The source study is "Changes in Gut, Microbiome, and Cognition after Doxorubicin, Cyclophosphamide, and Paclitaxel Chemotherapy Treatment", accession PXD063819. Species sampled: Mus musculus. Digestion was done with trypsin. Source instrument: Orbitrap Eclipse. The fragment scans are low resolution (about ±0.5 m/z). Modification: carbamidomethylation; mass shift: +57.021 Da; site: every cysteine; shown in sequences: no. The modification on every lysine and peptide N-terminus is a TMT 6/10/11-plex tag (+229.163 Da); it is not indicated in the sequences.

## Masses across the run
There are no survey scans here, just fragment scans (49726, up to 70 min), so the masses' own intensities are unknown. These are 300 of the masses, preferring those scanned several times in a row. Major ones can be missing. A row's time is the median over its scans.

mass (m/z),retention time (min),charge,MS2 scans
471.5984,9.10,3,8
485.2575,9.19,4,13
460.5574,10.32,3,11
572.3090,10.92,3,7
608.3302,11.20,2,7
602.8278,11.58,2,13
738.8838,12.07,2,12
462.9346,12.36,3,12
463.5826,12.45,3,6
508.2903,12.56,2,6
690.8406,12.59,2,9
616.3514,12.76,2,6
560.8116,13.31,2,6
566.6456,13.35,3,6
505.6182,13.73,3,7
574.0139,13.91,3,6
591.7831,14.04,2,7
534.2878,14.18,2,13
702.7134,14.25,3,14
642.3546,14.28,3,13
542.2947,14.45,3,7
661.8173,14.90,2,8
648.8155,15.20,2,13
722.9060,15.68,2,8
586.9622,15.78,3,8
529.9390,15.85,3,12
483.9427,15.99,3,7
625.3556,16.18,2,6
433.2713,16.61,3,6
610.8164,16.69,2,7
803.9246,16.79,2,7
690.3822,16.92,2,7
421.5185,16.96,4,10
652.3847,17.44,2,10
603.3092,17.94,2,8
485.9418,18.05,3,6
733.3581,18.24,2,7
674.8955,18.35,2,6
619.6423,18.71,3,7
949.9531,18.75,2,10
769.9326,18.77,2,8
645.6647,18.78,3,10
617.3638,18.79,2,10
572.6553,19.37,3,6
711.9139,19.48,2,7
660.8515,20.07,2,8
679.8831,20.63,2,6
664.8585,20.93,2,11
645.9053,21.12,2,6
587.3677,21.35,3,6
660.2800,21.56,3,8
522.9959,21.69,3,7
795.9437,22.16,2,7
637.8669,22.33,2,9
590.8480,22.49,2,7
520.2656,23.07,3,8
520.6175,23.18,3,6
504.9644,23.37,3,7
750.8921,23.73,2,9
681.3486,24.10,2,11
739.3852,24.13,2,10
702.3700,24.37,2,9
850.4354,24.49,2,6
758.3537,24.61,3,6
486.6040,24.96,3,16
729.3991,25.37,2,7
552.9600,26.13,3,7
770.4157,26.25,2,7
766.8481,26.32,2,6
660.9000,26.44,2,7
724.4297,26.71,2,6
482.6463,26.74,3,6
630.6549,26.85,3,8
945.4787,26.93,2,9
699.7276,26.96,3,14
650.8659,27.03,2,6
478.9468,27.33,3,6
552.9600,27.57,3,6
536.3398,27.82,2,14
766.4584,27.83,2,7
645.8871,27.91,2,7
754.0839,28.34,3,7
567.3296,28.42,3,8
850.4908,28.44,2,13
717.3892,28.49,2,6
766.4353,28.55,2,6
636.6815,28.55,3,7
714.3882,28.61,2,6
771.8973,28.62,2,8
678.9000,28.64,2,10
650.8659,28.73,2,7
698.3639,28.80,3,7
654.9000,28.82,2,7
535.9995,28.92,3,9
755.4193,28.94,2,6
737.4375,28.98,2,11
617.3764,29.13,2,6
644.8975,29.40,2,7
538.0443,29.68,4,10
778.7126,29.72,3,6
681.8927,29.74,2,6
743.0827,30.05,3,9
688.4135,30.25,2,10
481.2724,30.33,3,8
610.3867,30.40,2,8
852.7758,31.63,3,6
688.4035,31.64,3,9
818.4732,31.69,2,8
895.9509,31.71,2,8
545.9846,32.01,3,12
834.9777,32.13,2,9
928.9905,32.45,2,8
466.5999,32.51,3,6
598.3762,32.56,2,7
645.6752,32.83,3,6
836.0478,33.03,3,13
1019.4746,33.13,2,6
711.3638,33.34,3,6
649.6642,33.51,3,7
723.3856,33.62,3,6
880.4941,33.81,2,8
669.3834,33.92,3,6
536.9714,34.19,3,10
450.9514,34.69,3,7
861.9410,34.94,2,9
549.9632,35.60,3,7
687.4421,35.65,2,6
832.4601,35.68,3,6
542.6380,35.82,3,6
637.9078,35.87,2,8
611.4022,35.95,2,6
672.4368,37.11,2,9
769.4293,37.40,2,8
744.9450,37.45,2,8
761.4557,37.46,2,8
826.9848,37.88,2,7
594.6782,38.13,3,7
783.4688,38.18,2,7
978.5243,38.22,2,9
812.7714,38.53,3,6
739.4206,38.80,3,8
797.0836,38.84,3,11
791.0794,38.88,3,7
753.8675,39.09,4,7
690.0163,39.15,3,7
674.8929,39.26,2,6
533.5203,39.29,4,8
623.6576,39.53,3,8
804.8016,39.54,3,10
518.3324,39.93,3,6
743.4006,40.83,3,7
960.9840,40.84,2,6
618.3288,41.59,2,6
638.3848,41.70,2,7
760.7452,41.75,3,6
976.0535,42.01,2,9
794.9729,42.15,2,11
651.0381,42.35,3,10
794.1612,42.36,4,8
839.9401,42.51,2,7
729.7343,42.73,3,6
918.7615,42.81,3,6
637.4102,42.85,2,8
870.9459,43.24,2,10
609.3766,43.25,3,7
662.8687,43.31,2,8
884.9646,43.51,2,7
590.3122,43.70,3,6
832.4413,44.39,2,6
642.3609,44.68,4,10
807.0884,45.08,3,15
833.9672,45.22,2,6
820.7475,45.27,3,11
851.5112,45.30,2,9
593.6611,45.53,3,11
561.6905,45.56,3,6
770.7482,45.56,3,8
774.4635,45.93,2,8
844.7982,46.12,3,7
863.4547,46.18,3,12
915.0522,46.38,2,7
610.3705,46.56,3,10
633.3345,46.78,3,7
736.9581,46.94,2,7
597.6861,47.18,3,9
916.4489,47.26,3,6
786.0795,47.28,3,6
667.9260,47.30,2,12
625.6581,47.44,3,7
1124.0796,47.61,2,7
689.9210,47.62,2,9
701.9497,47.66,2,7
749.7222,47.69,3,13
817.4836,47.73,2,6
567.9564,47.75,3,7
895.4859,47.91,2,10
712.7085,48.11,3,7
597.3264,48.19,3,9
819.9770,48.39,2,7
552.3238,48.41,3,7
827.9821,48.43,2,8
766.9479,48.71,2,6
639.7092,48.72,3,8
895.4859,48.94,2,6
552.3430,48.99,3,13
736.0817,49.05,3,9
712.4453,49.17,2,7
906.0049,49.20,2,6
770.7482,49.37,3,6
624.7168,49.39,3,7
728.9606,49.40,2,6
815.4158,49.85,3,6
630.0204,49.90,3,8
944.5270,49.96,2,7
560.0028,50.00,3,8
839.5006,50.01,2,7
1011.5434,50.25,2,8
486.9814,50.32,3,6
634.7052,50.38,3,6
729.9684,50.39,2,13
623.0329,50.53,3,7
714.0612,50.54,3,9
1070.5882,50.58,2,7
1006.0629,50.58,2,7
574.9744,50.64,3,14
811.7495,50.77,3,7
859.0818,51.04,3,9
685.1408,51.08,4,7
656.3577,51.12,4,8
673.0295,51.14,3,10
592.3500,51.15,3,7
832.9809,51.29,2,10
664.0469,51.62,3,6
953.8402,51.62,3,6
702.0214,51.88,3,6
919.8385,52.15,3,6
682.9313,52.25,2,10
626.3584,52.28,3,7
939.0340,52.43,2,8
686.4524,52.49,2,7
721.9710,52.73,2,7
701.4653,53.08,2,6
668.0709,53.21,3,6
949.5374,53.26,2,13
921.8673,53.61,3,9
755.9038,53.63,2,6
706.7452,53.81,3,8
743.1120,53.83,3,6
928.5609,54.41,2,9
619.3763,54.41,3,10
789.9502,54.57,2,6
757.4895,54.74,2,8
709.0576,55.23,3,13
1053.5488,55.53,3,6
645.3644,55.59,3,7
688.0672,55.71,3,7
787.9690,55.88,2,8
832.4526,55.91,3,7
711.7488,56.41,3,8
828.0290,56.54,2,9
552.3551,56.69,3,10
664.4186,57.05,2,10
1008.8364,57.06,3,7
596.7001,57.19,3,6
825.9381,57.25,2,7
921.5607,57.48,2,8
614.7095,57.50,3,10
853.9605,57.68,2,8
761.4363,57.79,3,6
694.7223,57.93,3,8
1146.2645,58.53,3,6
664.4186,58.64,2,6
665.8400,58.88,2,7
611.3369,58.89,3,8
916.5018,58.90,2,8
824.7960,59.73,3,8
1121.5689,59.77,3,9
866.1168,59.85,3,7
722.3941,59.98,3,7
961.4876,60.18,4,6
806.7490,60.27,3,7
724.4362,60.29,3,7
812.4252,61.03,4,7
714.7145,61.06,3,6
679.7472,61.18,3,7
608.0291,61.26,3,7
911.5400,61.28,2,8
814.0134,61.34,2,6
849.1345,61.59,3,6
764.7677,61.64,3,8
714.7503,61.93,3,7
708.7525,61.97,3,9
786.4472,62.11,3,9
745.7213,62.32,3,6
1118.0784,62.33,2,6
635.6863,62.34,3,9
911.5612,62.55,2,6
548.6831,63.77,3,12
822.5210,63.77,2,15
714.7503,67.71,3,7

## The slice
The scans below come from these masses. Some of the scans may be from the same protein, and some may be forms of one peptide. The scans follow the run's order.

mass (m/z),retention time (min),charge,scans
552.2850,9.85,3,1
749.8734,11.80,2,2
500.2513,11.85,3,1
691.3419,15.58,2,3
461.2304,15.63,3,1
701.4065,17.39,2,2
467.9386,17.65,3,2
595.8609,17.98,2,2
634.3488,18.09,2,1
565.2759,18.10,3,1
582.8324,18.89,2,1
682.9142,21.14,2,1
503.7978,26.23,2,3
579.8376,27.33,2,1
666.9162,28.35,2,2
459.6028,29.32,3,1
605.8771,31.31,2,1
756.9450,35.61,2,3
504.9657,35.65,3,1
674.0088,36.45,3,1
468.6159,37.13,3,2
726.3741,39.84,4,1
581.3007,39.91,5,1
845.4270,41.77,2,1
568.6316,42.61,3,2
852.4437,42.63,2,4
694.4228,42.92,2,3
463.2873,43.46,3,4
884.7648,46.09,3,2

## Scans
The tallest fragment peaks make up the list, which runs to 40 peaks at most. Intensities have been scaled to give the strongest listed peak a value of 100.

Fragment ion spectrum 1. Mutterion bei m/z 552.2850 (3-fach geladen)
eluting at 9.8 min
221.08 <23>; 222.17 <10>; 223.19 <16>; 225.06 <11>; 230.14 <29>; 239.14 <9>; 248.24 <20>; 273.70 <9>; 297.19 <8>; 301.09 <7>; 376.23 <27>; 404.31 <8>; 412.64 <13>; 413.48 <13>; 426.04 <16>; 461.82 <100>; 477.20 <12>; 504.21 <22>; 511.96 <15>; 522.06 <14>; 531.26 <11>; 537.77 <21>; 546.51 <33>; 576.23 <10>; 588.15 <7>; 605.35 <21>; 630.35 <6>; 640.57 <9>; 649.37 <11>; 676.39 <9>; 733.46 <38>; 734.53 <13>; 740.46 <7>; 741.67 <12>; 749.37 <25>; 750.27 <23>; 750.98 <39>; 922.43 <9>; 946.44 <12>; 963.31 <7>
Annotated peaks: {"y1": 376.23, "y2": 504.21, "y3": 605.35, "y4": 676.39, "y5": 733.46, "b2^2": 273.70, "b4^2": 404.31, "b5": 922.43, "b5^2": 461.82, "b8^2": 576.23, "b9^2": 640.57, "b3-NH3": 630.35, "parent-H2O^3": 546.51, "y5 M+1": 734.53}
Putative peptide: RCTCDGATQK
Confidence: high

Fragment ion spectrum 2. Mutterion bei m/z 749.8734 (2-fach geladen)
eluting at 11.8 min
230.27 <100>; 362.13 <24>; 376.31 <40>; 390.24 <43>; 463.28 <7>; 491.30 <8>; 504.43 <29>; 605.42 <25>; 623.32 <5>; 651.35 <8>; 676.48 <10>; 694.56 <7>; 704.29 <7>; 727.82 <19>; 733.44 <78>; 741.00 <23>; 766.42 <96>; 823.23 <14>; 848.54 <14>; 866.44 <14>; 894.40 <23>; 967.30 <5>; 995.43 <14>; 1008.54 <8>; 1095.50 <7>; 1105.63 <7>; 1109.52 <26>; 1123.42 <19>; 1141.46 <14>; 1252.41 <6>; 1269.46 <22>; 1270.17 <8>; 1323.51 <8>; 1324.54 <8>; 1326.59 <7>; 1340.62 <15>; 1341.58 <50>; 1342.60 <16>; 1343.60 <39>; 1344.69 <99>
Compared with scan 1, this peptide measures about 156.10 Da lighter. Recurring here: that scan's y1, y2, y3, y4 and y5. Moved by the same mass: that scan's b5 to 766.42 (b4 here).
Annotated peaks: {"y1": 376.31, "y2": 504.43, "y3": 605.42, "y4": 676.48, "y5": 733.44, "y6": 848.54, "y7": 1008.54, "y8": 1109.52, "b1": 390.24, "b2": 491.30, "b3": 651.35, "b4": 766.42, "b5": 823.23, "b6": 894.40, "b7": 995.43, "b8": 1123.42, "b8-H2O": 1105.63, "a1": 362.13, "a2": 463.28, "a3": 623.32, "a6": 866.44, "a7": 967.30, "a8": 1095.50, "parent-H2O^2": 741.00}
Putative peptide: CTCDGATQK
Confidence: high

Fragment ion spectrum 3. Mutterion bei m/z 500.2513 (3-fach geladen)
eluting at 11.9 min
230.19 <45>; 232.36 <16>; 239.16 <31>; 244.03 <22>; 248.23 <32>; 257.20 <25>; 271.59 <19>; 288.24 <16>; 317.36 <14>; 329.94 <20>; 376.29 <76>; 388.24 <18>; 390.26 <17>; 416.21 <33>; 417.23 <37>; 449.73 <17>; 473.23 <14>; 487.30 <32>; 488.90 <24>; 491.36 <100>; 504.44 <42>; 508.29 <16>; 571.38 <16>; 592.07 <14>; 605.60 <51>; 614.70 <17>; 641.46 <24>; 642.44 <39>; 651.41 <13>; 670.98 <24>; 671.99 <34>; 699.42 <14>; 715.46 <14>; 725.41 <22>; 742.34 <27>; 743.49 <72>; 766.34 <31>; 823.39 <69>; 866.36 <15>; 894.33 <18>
The same neutral mass as scan 2, in a different charge state and at about the same time. Recurring here: scan 2's b2, b3, b4, b5, b6, y1, y2 and y3.
Annotated peaks: {"y1": 376.29, "y2": 504.44, "y3": 605.60, "b1": 390.26, "b2": 491.36, "b3": 651.41, "b4": 766.34, "b5": 823.39, "b6": 894.33, "y4-H2O^2": 329.94, "y5-H2O": 715.46, "b2-H2O": 473.23}
Putative peptide: CTCDGATQK
Confidence: high

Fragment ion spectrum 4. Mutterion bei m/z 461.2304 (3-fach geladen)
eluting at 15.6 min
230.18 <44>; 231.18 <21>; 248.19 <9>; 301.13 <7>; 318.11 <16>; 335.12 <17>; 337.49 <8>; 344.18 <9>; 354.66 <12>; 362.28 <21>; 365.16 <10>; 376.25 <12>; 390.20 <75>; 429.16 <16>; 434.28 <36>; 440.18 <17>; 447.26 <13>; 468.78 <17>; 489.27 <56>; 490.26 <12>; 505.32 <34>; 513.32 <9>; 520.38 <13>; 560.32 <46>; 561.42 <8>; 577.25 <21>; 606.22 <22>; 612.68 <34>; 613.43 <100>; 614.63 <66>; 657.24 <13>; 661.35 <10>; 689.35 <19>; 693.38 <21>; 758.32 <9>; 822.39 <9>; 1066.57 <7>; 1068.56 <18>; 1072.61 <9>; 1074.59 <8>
Annotated peaks: {"y2": 335.12, "y3": 434.28, "y4": 505.32, "y5": 606.22, "y6": 693.38, "y7": 822.39, "y8^2": 447.26, "b1": 390.20, "b2": 489.27, "b3": 560.32, "b4": 689.35, "y2-NH3": 318.11, "a1": 362.28, "a4": 661.35, "b2 M+1": 490.26, "b3 M+1": 561.42}
Putative peptide: CVAESTAVCR
Confidence: high

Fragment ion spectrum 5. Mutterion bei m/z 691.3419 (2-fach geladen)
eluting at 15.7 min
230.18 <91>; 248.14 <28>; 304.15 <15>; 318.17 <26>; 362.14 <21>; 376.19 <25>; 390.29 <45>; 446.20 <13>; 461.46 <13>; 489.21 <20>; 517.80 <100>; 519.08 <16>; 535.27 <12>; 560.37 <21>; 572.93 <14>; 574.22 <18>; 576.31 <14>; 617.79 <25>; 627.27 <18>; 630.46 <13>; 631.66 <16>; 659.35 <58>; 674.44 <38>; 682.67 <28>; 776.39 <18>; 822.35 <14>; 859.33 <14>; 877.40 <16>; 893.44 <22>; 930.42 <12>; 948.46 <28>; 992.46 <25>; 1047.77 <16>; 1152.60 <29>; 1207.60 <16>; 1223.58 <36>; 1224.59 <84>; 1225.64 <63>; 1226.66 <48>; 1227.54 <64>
The same neutral mass as scan 4, at another charge and at about the same time. The peaks in common include scan 4's b1, b2, b3 and y7.
Annotated peaks: {"y5^2": 304.15, "y7": 822.35, "y8": 893.44, "y9": 992.46, "b1": 390.29, "b2": 489.21, "b3": 560.37, "b5": 776.39, "b6": 877.40, "b7": 948.46, "b9": 1207.60, "y2-NH3": 318.17, "b6-H2O": 859.33, "b7-H2O": 930.42, "a1": 362.14, "parent-H2O^2": 682.67}
Putative peptide: CVAESTAVCR
Confidence: high

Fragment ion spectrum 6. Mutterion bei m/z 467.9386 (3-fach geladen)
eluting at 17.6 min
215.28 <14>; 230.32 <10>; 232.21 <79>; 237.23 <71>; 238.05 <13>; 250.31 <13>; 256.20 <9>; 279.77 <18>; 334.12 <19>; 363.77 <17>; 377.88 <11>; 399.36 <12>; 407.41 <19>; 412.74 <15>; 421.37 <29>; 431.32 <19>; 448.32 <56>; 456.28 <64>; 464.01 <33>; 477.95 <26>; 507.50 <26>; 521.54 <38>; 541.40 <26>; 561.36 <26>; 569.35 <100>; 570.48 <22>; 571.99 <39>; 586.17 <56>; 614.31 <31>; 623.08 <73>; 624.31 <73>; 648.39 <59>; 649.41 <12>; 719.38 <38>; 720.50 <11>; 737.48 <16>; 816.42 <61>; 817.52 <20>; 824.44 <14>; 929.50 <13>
Annotated peaks: {"y2": 232.21, "y4": 448.32, "y5": 561.36, "y6": 648.39, "y7": 719.38, "y8": 816.42, "y9": 929.50, "b2^2": 237.23, "b5^2": 377.88, "b6^2": 421.37, "b7^2": 477.95, "b8^2": 521.54, "b9^2": 586.17, "b10^2": 614.31, "y4-NH3": 431.32, "b5-NH3": 737.48, "b2-NH3 or y9-H2O^2": 456.28, "y6 M+1": 649.41, "y7 M+1": 720.50, "y8 M+1": 817.52}
Putative peptide: SRLPASLSEGR
Confidence: high

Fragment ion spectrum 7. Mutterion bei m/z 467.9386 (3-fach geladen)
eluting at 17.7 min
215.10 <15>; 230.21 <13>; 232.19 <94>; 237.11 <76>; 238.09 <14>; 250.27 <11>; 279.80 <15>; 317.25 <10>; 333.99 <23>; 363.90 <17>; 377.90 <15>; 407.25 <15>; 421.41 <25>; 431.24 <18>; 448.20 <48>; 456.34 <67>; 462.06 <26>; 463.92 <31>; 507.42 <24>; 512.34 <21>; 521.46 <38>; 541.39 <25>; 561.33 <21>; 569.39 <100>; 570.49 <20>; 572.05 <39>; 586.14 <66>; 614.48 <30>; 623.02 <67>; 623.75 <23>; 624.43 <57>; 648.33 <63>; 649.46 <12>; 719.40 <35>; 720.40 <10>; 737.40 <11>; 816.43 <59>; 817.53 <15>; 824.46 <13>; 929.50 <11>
Same precursor as scan 6 and at about the same time. The peaks in common include that scan's b10^2, y2, y4, y5, y6, y7, y8 and y9.
Annotated peaks: {"y2": 232.19, "y4": 448.20, "y5": 561.33, "y6": 648.33, "y7": 719.40, "y8": 816.43, "y9": 929.50, "b1": 317.25, "b2^2": 237.11, "b5^2": 377.90, "b6^2": 421.41, "b8^2": 521.46, "b9^2": 586.14, "b10^2": 614.48, "y2-NH3": 215.10, "y4-NH3": 431.24, "b3-NH3": 569.39, "b6-NH3": 824.46, "b8-H2O^2": 512.34, "parent-H2O^3": 462.06, "b3-NH3 M+1": 570.49, "y6 M+1": 649.46, "y7 M+1": 720.40, "y8 M+1": 817.53}
Putative peptide: SRLPASLSEGR
Confidence: high

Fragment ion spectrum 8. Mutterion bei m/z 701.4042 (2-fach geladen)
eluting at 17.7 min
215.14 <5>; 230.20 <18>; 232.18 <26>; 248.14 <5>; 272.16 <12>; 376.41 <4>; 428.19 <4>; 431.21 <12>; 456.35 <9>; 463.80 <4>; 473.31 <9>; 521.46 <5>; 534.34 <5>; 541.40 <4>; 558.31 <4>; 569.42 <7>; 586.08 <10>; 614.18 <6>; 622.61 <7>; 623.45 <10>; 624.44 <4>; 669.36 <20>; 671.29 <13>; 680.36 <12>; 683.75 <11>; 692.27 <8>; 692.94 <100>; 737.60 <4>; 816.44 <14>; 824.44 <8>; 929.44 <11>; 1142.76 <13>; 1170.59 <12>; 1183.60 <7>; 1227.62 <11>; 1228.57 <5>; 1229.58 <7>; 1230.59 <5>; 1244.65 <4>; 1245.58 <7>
Same neutral mass as scan 6, in a different charge state and at about the same time. The peaks in common include scan 6's b8^2, b9^2, y2, y8 and y9.
Annotated peaks: {"y2": 232.18, "y8": 816.44, "y9": 929.44, "b2": 473.31, "b8^2": 521.46, "b9": 1170.59, "b9^2": 586.08, "b10": 1227.62, "y2-NH3": 215.14, "y4-NH3": 431.21, "y5-H2O^2": 272.16, "y10-H2O^2": 534.34, "b3-NH3": 569.42, "b6-NH3": 824.44, "a3": 558.31, "b2-NH3 or y9-H2O^2": 456.35, "parent-H2O^2": 692.27, "b10 M+1": 1228.57}
Putative peptide: SRLPASLSEGR
Confidence: high

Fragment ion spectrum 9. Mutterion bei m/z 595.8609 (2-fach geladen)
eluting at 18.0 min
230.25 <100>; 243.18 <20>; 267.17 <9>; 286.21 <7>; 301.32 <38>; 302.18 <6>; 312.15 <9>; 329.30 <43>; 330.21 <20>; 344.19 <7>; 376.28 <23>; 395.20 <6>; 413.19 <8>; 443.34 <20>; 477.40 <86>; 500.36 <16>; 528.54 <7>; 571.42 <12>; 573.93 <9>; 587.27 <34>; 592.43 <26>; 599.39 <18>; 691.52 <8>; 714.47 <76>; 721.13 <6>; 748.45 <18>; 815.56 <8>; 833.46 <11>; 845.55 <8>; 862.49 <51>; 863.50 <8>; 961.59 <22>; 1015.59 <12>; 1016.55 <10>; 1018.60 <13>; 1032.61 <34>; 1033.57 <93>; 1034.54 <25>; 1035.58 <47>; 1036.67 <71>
Annotated peaks: {"y1": 376.28, "y2": 477.40, "y3": 592.43, "y4": 691.52, "y5": 748.45, "y6": 862.49, "b1": 329.30, "b2": 443.34, "b3": 500.36, "b4": 599.39, "b5": 714.47, "b6": 815.56, "y6-NH3": 845.55, "a1": 301.32, "a4": 571.42, "parent-H2O^2": 587.27, "y6 M+1": 863.50}
Putative peptide: VNGVDTK
Confidence: high

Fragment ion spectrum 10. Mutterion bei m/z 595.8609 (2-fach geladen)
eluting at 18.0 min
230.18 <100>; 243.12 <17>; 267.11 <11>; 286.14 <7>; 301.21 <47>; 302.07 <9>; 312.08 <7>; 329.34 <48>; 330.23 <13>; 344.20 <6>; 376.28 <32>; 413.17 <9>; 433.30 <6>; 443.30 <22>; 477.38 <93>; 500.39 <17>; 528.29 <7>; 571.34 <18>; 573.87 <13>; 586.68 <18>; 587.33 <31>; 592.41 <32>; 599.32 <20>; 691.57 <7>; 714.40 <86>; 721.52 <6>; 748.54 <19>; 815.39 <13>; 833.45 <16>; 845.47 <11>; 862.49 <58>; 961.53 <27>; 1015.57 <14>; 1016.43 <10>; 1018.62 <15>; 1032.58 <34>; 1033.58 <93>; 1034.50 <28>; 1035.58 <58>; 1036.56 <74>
The same precursor as scan 9 and at about the same time. The peaks in common include scan 9's b5, b6, y1, y2, y3, y4, y5 and y6.
Annotated peaks: {"y1": 376.28, "y2": 477.38, "y3": 592.41, "y4": 691.57, "y5": 748.54, "y6": 862.49, "b1": 329.34, "b2": 443.30, "b3": 500.39, "b4": 599.32, "b5": 714.40, "b6": 815.39, "y6-NH3": 845.47, "a1": 301.21}
Putative peptide: VNGVDTK
Confidence: high

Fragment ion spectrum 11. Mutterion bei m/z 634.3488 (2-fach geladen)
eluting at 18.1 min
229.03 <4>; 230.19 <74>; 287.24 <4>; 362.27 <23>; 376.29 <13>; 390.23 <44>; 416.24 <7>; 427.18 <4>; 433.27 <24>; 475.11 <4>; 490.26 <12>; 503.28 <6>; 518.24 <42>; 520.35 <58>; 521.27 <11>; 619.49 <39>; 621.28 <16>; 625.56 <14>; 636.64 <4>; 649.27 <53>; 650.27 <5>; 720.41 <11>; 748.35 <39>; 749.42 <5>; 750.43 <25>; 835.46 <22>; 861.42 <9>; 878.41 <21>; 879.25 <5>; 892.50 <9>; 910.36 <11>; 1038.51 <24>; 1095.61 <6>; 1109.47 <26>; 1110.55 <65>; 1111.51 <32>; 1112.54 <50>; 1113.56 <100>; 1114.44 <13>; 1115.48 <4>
Annotated peaks: {"y1": 376.29, "y2": 433.27, "y3": 520.35, "y4": 619.49, "y5": 750.43, "y6": 878.41, "b1": 390.23, "b2": 518.24, "b3": 649.27, "b4": 748.35, "b5": 835.46, "b6": 892.50, "y2-NH3": 416.24, "y3-NH3": 503.28, "y6-NH3": 861.42, "a1": 362.27, "a2": 490.26, "a3": 621.28, "a4": 720.41, "parent-H2O^2": 625.56, "y3 M+1": 521.27, "b3 M+1": 650.27, "b4 M+1": 749.42, "y6 M+1": 879.25}
Putative peptide: CQMVSGK
Confidence: high

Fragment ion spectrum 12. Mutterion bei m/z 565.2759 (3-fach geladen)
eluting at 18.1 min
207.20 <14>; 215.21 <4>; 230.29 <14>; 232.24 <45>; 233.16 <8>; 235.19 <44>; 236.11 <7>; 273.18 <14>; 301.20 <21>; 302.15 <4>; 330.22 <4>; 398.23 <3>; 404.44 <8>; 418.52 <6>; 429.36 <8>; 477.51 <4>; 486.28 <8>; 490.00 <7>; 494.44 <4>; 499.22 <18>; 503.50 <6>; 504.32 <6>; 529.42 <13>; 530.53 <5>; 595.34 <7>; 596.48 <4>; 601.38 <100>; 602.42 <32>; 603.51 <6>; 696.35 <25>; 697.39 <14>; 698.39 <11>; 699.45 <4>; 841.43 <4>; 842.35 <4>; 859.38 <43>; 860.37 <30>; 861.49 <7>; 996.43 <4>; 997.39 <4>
Annotated peaks: {"y2": 232.24, "y5": 595.34, "y6": 696.35, "y7": 859.38, "y8": 996.43, "y8^2": 499.22, "b1": 301.20, "b2": 429.36, "b3": 486.28, "b4": 601.38, "b6^2": 418.52, "y3-NH3": 330.22, "y7-H2O": 841.43, "y7-NH3": 842.35, "a1": 273.18, "b4 M+1": 602.42, "y7 M+1": 860.37}
Putative peptide: AQGDPHYTTFDGR
Confidence: high

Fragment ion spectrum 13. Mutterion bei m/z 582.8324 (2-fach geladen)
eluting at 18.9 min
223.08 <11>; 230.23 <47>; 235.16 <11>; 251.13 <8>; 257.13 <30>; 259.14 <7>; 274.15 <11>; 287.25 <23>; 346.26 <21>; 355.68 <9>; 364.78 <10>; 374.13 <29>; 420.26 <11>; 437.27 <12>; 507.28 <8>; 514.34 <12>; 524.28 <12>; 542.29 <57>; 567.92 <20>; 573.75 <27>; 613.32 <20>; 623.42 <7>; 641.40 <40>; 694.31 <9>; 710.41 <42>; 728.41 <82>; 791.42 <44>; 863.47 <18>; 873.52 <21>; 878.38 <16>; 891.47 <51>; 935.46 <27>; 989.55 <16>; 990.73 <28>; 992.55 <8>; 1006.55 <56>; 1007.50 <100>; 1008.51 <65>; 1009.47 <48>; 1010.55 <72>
Annotated peaks: {"y2": 274.15, "y3": 437.27, "y4": 524.28, "y6": 694.31, "y7": 791.42, "y8": 878.38, "b1": 287.25, "b2": 374.13, "b4": 542.29, "b5": 641.40, "b6": 728.41, "b7": 891.47, "y2-NH3": 257.13, "y3-NH3": 420.26, "y4-NH3": 507.28, "b6-H2O": 710.41, "b7-H2O": 873.52, "a1": 259.14, "a2": 346.26, "a4": 514.34, "a7": 863.47, "parent-H2O^2": 573.75}
Putative peptide: GSPAVSYVR
Confidence: high

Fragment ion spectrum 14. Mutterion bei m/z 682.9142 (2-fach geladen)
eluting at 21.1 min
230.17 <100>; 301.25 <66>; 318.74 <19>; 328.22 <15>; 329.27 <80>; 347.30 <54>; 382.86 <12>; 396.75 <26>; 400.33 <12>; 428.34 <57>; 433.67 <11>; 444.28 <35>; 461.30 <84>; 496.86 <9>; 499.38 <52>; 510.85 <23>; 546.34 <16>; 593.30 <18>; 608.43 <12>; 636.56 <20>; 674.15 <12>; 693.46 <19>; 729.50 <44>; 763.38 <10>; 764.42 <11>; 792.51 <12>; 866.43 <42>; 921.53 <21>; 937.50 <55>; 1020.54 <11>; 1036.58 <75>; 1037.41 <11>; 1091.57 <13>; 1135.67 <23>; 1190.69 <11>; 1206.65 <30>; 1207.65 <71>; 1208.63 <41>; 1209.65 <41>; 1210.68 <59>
Annotated peaks: {"y4": 444.28, "y7": 729.50, "y8": 866.43, "y8^2": 433.67, "y9": 937.50, "y10": 1036.58, "b1": 329.27, "b2": 428.34, "b3": 499.38, "b4": 636.56, "b5": 693.46, "b5^2": 347.30, "b6": 792.51, "b6^2": 396.75, "b7": 921.53, "b7^2": 461.30, "b8": 1020.54, "b8^2": 510.85, "b9": 1091.57, "b9^2": 546.34, "b10": 1190.69, "y3-NH3": 328.22, "a1": 301.25, "a2": 400.33, "a4": 608.43, "parent-H2O^2": 674.15, "y10 M+1": 1037.41}
Putative peptide: VVAHGVEVAVR
Confidence: high

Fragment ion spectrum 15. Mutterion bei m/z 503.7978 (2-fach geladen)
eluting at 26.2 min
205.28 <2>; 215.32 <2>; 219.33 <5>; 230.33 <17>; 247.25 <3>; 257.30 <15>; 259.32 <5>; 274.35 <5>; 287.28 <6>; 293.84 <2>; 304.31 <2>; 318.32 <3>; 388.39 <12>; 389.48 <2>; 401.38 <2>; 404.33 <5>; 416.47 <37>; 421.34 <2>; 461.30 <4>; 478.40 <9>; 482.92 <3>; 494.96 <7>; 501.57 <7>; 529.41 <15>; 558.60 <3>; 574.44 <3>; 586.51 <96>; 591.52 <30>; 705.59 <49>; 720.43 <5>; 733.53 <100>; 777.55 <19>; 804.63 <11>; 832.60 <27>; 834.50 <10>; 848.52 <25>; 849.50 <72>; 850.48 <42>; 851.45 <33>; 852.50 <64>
Annotated peaks: {"y2": 274.35, "y3": 421.34, "y4": 478.40, "y5": 591.52, "y6": 720.43, "b1": 287.28, "b2": 416.47, "b3": 529.41, "b4": 586.51, "b5": 733.53, "b6": 832.60, "y2-NH3": 257.30, "y3-NH3": 404.33, "y4-NH3": 461.30, "y5-NH3": 574.44, "a1": 259.32, "a2": 388.39, "a3": 501.57, "a6": 804.63, "parent-H2O^2": 494.96}
Putative peptide: GEIGFVR
Confidence: high

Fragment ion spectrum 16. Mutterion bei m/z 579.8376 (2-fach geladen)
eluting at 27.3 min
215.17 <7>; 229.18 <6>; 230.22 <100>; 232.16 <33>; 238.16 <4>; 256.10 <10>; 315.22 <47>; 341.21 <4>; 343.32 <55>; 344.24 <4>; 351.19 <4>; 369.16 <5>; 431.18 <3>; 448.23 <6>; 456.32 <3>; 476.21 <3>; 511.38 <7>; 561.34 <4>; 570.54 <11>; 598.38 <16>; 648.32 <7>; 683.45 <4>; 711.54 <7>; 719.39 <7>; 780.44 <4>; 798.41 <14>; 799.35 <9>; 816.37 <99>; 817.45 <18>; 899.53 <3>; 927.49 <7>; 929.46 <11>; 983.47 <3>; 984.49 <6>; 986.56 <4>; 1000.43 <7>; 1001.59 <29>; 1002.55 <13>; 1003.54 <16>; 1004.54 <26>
Against scan 8, this peptide measures about 243.13 Da lighter. Shared peaks include that scan's y2 and y8. Moved by the same mass: that scan's b9 to 927.49 (b7 here), b10 to 984.49 (b8 here).
Annotated peaks: {"y2": 232.16, "y4": 448.23, "y5": 561.34, "y6": 648.32, "y7": 719.39, "y8": 816.37, "b1": 343.32, "b3": 511.38, "b4": 598.38, "b5": 711.54, "b7": 927.49, "b8": 984.49, "y2-NH3": 215.17, "y4-NH3": 431.18, "y7-H2O^2": 351.19, "b6-H2O": 780.44, "a1": 315.22, "a5": 683.45, "a7": 899.53, "b6 or y8-H2O": 798.41, "y8 M+1": 817.45}
Putative peptide: LPASLSEGR
Confidence: high

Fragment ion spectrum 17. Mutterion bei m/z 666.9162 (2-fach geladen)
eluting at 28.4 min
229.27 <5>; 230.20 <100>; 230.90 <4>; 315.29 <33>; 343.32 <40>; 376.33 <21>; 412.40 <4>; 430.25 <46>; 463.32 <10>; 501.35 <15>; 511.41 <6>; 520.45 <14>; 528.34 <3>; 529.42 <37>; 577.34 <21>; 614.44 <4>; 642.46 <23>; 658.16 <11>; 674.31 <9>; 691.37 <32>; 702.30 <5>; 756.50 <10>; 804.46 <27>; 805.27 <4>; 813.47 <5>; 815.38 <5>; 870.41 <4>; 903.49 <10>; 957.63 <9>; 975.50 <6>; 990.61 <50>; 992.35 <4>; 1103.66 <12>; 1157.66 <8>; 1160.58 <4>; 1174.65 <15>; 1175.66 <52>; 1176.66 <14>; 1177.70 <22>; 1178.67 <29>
Annotated peaks: {"y1": 376.33, "y2": 463.32, "y3": 520.45, "y4": 577.34, "y5": 691.37, "y6": 804.46, "y7": 903.49, "y8": 990.61, "b1": 343.32, "b2": 430.25, "b3": 529.42, "b4": 642.46, "b5": 756.50, "b6": 813.47, "b7": 870.41, "b8": 957.63, "y5-NH3": 674.31, "b2-H2O": 412.40, "b3-H2O": 511.41, "a1": 315.29, "a3": 501.35, "a4": 614.44, "parent-H2O^2": 658.16, "y6 M+1": 805.27}
Putative peptide: ISVINGGSK
Confidence: high

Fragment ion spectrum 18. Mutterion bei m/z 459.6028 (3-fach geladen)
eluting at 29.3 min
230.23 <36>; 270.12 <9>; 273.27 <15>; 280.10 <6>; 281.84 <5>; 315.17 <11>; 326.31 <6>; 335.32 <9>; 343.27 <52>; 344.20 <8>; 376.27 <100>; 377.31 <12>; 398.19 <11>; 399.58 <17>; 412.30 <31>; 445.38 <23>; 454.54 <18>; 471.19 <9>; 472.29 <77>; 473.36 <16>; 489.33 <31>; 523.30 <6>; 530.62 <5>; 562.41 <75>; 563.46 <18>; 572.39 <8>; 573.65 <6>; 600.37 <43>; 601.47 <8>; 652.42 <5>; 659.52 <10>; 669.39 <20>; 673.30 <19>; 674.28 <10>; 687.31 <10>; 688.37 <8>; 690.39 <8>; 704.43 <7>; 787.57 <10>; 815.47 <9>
Annotated peaks: {"y1": 376.27, "y2": 562.41, "y2^2": 281.84, "y3": 690.39, "b1": 343.27, "b2": 472.29, "b3": 600.37, "b4": 687.31, "b5": 815.47, "b4-H2O": 669.39, "b4-H2O^2": 335.32, "a3": 572.39, "y1 M+1": 377.31, "b2 M+1": 473.36, "y2 M+1": 563.46, "b3 M+1": 601.47}
Putative peptide: LEQSQWK
Confidence: high

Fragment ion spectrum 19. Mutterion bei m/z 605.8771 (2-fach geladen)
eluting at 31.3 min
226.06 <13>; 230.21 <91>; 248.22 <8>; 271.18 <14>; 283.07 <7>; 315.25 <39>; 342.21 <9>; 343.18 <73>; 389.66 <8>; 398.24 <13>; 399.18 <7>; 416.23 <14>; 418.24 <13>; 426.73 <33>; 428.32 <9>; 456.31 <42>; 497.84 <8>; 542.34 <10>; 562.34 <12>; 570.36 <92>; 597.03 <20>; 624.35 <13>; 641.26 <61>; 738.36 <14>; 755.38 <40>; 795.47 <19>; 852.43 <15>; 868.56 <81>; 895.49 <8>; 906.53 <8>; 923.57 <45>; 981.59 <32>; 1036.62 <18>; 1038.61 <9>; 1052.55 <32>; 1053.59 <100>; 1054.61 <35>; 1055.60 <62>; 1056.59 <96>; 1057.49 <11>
Annotated peaks: {"y4": 416.23, "y6": 641.26, "y7": 755.38, "y8": 868.56, "b1": 343.18, "b2": 456.31, "b3": 570.36, "b5": 795.47, "b6": 852.43, "b7": 923.57, "b8": 1036.62, "y2-NH3": 271.18, "y3-NH3": 342.21, "y4-H2O": 398.24, "y6-NH3": 624.35, "y7-NH3": 738.36, "b7-NH3": 906.53, "a1": 315.25, "a2": 428.32, "a3": 542.34, "a7": 895.49, "parent-H2O^2": 597.03}
Putative peptide: LLNPQGAIR
Confidence: high

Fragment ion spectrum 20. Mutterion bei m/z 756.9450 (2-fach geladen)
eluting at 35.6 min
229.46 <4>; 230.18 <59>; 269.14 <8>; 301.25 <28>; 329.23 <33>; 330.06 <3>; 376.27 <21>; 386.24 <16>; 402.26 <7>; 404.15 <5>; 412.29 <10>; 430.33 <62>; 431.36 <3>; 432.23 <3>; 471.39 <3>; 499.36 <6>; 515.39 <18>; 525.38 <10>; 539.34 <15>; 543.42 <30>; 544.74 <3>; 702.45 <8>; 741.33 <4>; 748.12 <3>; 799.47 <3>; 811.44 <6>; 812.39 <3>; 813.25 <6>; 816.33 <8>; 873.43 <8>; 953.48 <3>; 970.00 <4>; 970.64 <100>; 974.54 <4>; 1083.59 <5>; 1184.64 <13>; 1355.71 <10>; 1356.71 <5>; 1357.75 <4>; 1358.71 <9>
Annotated peaks: {"y1": 376.27, "y2": 539.34, "y3": 702.45, "y4": 816.33, "y5": 873.43, "y6": 970.64, "y7": 1083.59, "y8": 1184.64, "b1": 329.23, "b2": 430.33, "b3": 543.42, "b6": 811.44, "b7": 974.54, "y4-NH3": 799.47, "y6-NH3": 953.48, "b2-H2O": 412.29, "b3-H2O": 525.38, "a1": 301.25, "a2": 402.26, "a3": 515.39, "parent-H2O^2": 748.12, "b2 M+1": 431.36, "b6 M+1": 812.39}
Putative peptide: VTIPGNYYK
Confidence: high

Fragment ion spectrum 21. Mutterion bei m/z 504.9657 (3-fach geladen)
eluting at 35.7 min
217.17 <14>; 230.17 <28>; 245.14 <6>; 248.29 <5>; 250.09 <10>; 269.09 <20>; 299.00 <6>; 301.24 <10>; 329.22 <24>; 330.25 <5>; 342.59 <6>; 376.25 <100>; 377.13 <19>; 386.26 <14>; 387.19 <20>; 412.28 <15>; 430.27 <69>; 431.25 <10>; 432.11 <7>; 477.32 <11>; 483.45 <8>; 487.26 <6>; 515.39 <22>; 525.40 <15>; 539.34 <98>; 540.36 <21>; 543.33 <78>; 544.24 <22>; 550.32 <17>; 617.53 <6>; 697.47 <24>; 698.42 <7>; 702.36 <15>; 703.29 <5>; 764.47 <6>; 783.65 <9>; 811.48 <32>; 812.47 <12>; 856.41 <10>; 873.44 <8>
The same neutral mass as scan 20, in a different charge state and at about the same time. The peaks in common include that scan's b1, b2, b3, b6, y1, y2, y3 and y5.
Annotated peaks: {"y1": 376.25, "y2": 539.34, "y3": 702.36, "y5": 873.44, "b1": 329.22, "b2": 430.27, "b3": 543.33, "b5": 697.47, "b6": 811.48, "y5-NH3": 856.41, "b2-H2O": 412.28, "b3-H2O": 525.40, "a1": 301.24, "a3": 515.39, "y1 M+1": 377.13, "b2 M+1": 431.25, "y2 M+1": 540.36, "b3 M+1": 544.24, "b5 M+1": 698.42, "y3 M+1": 703.29, "b6 M+1": 812.47}
Putative peptide: VTIPGNYYK
Confidence: high

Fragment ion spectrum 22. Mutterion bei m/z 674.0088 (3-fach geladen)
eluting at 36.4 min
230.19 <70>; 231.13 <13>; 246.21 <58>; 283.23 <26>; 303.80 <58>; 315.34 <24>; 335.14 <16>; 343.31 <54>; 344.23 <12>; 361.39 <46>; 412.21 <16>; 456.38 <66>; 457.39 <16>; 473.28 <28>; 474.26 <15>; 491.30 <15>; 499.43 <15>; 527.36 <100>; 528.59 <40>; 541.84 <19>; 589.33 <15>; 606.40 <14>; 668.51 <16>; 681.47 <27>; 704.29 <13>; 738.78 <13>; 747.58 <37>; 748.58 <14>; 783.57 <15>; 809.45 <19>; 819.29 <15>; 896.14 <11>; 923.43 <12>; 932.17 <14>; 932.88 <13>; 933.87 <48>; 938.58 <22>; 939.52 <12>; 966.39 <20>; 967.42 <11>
Annotated peaks: {"y2": 335.14, "y3": 491.30, "y3^2": 246.21, "y4^2": 303.80, "y8^2": 541.84, "y12^2": 747.58, "b1": 343.31, "b2": 456.38, "b3": 527.36, "b5": 681.47, "b6": 809.45, "b7": 938.58, "b14^2": 923.43, "y3-H2O": 473.28, "y5-NH3": 704.29, "y6-NH3": 819.29, "y7-NH3": 966.39, "a1": 315.34, "a3": 499.43, "b2 M+1": 457.39, "b7 M+1": 939.52, "y7-NH3 M+1": 967.42}
Putative peptide: LLAPGQEVFDDDRCR
Confidence: high

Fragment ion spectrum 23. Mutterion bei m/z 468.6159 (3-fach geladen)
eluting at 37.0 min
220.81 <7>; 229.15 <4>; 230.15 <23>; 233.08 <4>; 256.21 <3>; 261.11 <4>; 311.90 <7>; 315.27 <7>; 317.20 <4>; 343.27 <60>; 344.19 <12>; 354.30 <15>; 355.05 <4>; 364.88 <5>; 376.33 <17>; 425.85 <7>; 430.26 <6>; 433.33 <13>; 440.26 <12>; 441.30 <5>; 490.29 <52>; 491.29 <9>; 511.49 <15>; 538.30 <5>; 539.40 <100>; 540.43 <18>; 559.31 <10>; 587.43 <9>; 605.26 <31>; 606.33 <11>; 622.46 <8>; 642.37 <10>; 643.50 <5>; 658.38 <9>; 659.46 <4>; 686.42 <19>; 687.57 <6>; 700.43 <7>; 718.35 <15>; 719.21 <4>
Annotated peaks: {"y1": 376.33, "y2": 433.33, "y3": 490.29, "y4": 605.26, "y5": 718.35, "b1": 343.27, "b2": 440.26, "b3": 539.40, "b4": 686.42, "y5-H2O": 700.43, "a1": 315.27, "y3 M+1": 491.29, "b3 M+1": 540.43, "y4 M+1": 606.33, "b4 M+1": 687.57, "y5 M+1": 719.21}
Putative peptide: LPVM(+15.99)LDGGK
Confidence: high

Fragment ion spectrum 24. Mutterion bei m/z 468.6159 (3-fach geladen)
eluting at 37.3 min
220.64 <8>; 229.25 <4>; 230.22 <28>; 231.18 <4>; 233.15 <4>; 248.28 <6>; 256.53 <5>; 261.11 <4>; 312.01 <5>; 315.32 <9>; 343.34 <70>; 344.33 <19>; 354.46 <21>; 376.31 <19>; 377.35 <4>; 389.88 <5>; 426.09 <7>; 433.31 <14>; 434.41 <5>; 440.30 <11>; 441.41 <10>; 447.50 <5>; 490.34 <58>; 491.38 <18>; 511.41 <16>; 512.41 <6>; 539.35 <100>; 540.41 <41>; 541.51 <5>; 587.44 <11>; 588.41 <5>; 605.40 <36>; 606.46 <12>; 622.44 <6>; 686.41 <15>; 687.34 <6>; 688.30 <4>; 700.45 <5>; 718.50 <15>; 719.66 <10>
Same precursor as scan 23 and at about the same time. Shared peaks include that scan's b2, b3, b4, y1, y2, y3, y4 and y5.
Annotated peaks: {"y1": 376.31, "y2": 433.31, "y3": 490.34, "y4": 605.40, "y5": 718.50, "b1": 343.34, "b2": 440.30, "b3": 539.35, "b4": 686.41, "y5-H2O": 700.45, "a1": 315.32, "a3": 511.41, "y1 M+1": 377.35, "y2 M+1": 434.41, "y3 M+1": 491.38, "b3 M+1": 540.41, "y4 M+1": 606.46, "b4 M+1": 687.34}
Putative peptide: LPVM(+15.99)LDGGK
Confidence: high

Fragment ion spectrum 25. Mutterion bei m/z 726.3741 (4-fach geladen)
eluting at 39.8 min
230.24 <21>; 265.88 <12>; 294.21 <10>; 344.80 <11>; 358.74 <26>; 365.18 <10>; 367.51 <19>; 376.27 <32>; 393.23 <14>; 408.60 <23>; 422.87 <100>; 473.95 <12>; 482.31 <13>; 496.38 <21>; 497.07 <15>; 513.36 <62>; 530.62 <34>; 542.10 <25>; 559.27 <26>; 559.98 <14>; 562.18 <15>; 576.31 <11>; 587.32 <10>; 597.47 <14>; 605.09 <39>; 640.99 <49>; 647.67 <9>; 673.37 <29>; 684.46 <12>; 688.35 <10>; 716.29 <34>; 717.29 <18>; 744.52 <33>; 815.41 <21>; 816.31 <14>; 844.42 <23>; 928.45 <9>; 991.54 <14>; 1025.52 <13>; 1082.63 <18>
Annotated peaks: {"y1": 376.27, "y2": 513.36, "y3": 673.37, "y4": 744.52, "y5": 815.41, "y6": 928.45, "y7": 1025.52, "y8": 1082.63, "y8^2": 542.10, "y10^2": 640.99, "y11^2": 684.46, "b1": 393.23, "b2^2": 265.88, "b3": 587.32, "b3^2": 294.21, "b4": 716.29, "b4^2": 358.74, "b5": 844.42, "b5^2": 422.87, "b6": 991.54, "b7^2": 576.31, "b8^2": 605.09, "a1": 365.18, "a3": 559.27, "a4": 688.35, "b6^2 or y2-NH3": 496.38, "b4 M+1": 717.29, "y5 M+1": 816.31}
Putative peptide: YHGEQFCGLLTSPTGPLAACHK
Confidence: high

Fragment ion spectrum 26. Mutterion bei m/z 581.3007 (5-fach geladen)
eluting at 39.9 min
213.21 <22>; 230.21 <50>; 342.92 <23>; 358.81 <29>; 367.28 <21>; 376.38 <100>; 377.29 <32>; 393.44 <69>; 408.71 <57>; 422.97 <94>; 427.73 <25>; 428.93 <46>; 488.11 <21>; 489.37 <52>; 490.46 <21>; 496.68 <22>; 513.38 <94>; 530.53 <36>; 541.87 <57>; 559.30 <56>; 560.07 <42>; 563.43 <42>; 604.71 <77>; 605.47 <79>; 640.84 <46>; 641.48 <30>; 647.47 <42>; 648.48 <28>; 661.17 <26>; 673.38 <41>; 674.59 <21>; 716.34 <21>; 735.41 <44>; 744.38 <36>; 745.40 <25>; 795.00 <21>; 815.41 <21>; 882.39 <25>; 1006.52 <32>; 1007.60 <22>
The same neutral mass as scan 25, in a different charge state and at about the same time. Shared peaks include that scan's b4, b4^2, b5^2, y1, y2, y3, y4 and y5.
Annotated peaks: {"y1": 376.38, "y2": 513.38, "y3": 673.38, "y4": 744.38, "y5": 815.41, "b1": 393.44, "b2": 530.53, "b4": 716.34, "b4^2": 358.81, "b5^2": 422.97, "b6^2": 496.68, "a3": 559.30, "y1 M+1": 377.29}
Putative peptide: YHGEQFCGLLTSPTGPLAACHK
Confidence: high

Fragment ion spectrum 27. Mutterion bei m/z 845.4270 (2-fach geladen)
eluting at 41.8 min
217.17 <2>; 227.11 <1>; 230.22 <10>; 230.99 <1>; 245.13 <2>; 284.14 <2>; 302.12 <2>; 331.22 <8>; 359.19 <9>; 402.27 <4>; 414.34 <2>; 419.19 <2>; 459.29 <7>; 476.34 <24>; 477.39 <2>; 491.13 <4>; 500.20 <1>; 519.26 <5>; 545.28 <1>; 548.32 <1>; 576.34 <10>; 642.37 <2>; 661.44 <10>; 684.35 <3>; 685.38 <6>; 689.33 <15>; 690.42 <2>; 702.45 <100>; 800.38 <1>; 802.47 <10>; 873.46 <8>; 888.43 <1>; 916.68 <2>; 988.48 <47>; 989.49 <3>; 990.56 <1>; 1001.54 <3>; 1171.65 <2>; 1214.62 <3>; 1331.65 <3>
Annotated peaks: {"y3": 419.19, "y4": 476.34, "y6": 702.45, "y9": 1001.54, "y12": 1331.65, "b1": 359.19, "b2": 519.26, "b3": 576.34, "b4": 689.33, "b5": 802.47, "b6": 873.46, "b7": 988.48, "b9": 1214.62, "y3-NH3": 402.27, "y4-NH3": 459.29, "y6-H2O": 684.35, "y6-NH3": 685.38, "y7-NH3": 800.38, "a1": 331.22, "a2": 491.13, "a3": 548.32, "a4": 661.44, "y4 M+1": 477.39, "b4 M+1": 690.42, "b7 M+1": 989.49}
Putative peptide: ECGILADPEGPFR
Confidence: high

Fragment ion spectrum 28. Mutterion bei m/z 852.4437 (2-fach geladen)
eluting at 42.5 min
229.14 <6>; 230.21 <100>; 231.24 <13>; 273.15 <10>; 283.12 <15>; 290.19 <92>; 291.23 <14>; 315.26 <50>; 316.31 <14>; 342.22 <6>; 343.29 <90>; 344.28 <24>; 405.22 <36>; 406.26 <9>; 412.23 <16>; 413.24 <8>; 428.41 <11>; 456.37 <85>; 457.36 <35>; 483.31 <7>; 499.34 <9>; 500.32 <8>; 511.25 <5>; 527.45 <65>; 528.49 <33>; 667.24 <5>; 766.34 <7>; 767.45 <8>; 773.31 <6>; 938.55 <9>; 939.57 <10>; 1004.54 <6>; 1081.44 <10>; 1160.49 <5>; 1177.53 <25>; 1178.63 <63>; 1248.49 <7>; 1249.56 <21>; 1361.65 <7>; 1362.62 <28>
Against scan 22, this peptide measures about 316.13 Da lighter. The peaks in common include scan 22's b1, b2, b3 and b7.
Annotated peaks: {"y2": 290.19, "y3": 405.22, "y5": 667.24, "y6": 766.34, "y10": 1177.53, "y11": 1248.49, "y12": 1361.65, "b1": 343.29, "b2": 456.37, "b3": 527.45, "b7": 938.55, "y2-NH3": 273.15, "y10-NH3": 1160.49, "a1": 315.26, "a2": 428.41, "a3": 499.34, "y3 M+1": 406.26, "b2 M+1": 457.36}
Putative peptide: LLAPGQEVFDDDR
Confidence: high

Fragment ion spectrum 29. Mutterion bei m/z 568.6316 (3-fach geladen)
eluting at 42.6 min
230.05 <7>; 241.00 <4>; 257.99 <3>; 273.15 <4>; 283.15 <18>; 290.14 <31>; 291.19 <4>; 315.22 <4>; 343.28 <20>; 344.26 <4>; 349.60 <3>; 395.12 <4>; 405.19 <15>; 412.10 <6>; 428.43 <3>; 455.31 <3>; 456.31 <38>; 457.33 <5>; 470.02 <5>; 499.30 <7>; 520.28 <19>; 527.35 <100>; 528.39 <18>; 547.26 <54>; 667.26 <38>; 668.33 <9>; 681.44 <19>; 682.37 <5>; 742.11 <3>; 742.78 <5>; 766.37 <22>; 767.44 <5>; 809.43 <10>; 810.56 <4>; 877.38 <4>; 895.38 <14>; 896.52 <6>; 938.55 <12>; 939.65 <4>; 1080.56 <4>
The same neutral mass as scan 28, in a different charge state and at about the same time. Shared peaks include scan 28's b1, b2, b3, b7, y2, y3, y5 and y6.
Annotated peaks: {"y2": 290.14, "y3": 405.19, "y4": 520.28, "y5": 667.26, "y6": 766.37, "y7": 895.38, "y9": 1080.56, "b1": 343.28, "b2": 456.31, "b3": 527.35, "b6": 809.43, "b7": 938.55, "b7^2": 470.02, "y2-NH3": 273.15, "y7-H2O": 877.38, "a1": 315.22, "a2": 428.43, "a3": 499.30, "b5 or y12^2": 681.44, "b2 M+1": 457.33, "b3 M+1": 528.39, "y5 M+1": 668.33, "y6 M+1": 767.44, "b6 M+1": 810.56, "y7 M+1": 896.52, "b7 M+1": 939.65}
Putative peptide: LLAPGQEVFDDDR
Confidence: high

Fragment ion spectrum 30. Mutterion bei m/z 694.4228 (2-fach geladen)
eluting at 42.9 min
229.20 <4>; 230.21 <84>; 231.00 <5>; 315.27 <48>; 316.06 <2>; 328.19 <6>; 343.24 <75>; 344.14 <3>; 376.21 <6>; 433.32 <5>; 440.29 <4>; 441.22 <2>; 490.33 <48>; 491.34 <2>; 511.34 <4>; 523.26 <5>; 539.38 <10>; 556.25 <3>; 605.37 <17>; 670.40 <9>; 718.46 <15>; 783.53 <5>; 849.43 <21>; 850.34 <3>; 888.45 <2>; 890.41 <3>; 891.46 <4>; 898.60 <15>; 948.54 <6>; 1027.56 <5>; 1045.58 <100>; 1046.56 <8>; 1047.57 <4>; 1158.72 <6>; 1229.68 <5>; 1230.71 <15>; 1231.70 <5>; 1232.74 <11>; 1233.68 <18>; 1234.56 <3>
Relative to scan 23, this peptide measures about 15.99 Da lighter. Shared peaks include scan 23's b1, b2, b3, y1, y2, y3, y4 and y5. Shifted by that mass: scan 23's b4 to 670.40.
Annotated peaks: {"y1": 376.21, "y2": 433.32, "y3": 490.33, "y4": 605.37, "y5": 718.46, "y6": 849.43, "y7": 948.54, "y8": 1045.58, "y8^2": 523.26, "b1": 343.24, "b2": 440.29, "b3": 539.38, "b4": 670.40, "b5": 783.53, "b6": 898.60, "y8-H2O": 1027.56, "a1": 315.27, "a3": 511.34, "y3 M+1": 491.34, "y6 M+1": 850.34, "y8 M+1": 1046.56}
Putative peptide: LPVMLDGGK
Confidence: high

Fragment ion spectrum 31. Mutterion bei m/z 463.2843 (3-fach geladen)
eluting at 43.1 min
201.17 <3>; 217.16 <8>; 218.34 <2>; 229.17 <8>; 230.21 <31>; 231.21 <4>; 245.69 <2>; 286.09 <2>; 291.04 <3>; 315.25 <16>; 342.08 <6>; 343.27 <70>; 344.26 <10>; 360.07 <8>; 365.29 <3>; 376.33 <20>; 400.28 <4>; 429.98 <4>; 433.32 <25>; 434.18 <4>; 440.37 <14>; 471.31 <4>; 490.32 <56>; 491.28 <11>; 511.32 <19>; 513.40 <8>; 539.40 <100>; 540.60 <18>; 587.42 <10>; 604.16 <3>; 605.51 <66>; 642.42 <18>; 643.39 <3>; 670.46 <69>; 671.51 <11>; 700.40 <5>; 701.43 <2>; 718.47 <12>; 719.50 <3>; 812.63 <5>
The same neutral mass as scan 30, in a different charge state and at about the same time. Shared peaks include that scan's b2, b3, b4, y1, y2, y3, y4 and y5.
Annotated peaks: {"y1": 376.33, "y2": 433.32, "y2^2": 217.16, "y3": 490.32, "y4": 605.51, "y5": 718.47, "y5^2": 360.07, "b1": 343.27, "b2": 440.37, "b3": 539.40, "b4": 670.46, "a1": 315.25, "a3": 511.32, "y2 M+1": 434.18, "y3 M+1": 491.28, "b4 M+1": 671.51, "y5 M+1": 719.50}
Putative peptide: LPVMLDGGK
Confidence: high

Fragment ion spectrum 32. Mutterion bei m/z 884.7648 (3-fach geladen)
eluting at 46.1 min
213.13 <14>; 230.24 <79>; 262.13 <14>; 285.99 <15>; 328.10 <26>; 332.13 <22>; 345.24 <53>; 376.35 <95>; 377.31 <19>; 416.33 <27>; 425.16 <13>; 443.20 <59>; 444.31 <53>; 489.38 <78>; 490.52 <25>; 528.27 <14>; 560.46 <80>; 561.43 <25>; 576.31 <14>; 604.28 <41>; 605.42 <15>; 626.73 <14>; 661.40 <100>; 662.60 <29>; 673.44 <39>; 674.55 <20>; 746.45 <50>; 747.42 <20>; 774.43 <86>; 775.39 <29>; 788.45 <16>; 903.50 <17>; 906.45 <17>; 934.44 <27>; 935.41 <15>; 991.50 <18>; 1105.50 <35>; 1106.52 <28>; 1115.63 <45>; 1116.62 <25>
Annotated peaks: {"y1": 376.35, "y2": 489.38, "y3": 560.46, "y4": 673.44, "y5": 788.45, "y6": 903.50, "y8": 1115.63, "b1": 345.24, "b3": 604.28, "b4": 661.40, "b6": 934.44, "b7": 991.50, "b8": 1105.50, "a2": 416.33, "a3": 576.31, "a5": 746.45, "a6": 906.45, "b5 or y12^2": 774.43, "y1 M+1": 377.31, "y2 M+1": 490.52, "y3 M+1": 561.43, "b3 M+1": 605.42, "y4 M+1": 674.55, "b6 M+1": 935.41, "b8 M+1": 1106.52, "y8 M+1": 1116.62}
Putative peptide: DVCGLCGNFNGNPDDDLALK
Confidence: high

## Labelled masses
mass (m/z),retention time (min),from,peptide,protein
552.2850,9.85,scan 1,RCTCDGATQK,Fcgbp
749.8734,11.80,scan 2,CTCDGATQK,Fcgbp
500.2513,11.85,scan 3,CTCDGATQK,Fcgbp
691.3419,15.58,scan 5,CVAESTAVCR,Fcgbp
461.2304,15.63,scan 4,CVAESTAVCR,Fcgbp
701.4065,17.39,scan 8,SRLPASLSEGR,Fcgbp
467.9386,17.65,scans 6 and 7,SRLPASLSEGR,Fcgbp
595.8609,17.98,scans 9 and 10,VNGVDTK,Fcgbp
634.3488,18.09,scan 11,CQMVSGK,Fcgbp
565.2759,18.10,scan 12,AQGDPHYTTFDGR,Fcgbp
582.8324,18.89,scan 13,GSPAVSYVR,Fcgbp
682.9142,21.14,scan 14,VVAHGVEVAVR,Fcgbp
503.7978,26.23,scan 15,GEIGFVR,Fcgbp
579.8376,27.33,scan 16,LPASLSEGR,Fcgbp
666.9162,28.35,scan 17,ISVINGGSK,Fcgbp
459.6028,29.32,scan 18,LEQSQWK,Fcgbp
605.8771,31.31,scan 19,LLNPQGAIR,Fcgbp
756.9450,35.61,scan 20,VTIPGNYYK,Fcgbp
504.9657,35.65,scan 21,VTIPGNYYK,Fcgbp
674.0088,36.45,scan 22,LLAPGQEVFDDDRCR,Fcgbp
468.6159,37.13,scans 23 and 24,LPVM(+15.99)LDGGK,Fcgbp
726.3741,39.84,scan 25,YHGEQFCGLLTSPTGPLAACHK,Fcgbp
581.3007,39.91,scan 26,YHGEQFCGLLTSPTGPLAACHK,Fcgbp
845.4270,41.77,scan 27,ECGILADPEGPFR,Fcgbp
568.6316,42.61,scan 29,LLAPGQEVFDDDR,Fcgbp
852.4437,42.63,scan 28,LLAPGQEVFDDDR,Fcgbp
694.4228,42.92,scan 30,LPVMLDGGK,Fcgbp
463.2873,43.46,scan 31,LPVMLDGGK,Fcgbp
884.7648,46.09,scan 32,DVCGLCGNFNGNPDDDLALK,Fcgbp

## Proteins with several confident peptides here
- Scans 1, 2, 3, 4, 5, 6, 7, 8, 9, 10, 11, 12, 13, 14, 15, 16, 17, 18, 19, 20, 21, 22, 23, 24, 25, 26, 27, 28, 29, 30, 31 and 32: 21 peptides of Mucin-2 (Fcgbp, E9Q9C6). These scans cover residues 39-45, 48-70, 129-135, 141-151, 391-405, 407-416, 509-519, 582-601, 648-660, 665-673, 906-912, 915-930, 960-968, 1035-1056, 1305-1313 and 1352-1360 of its 2583 residues.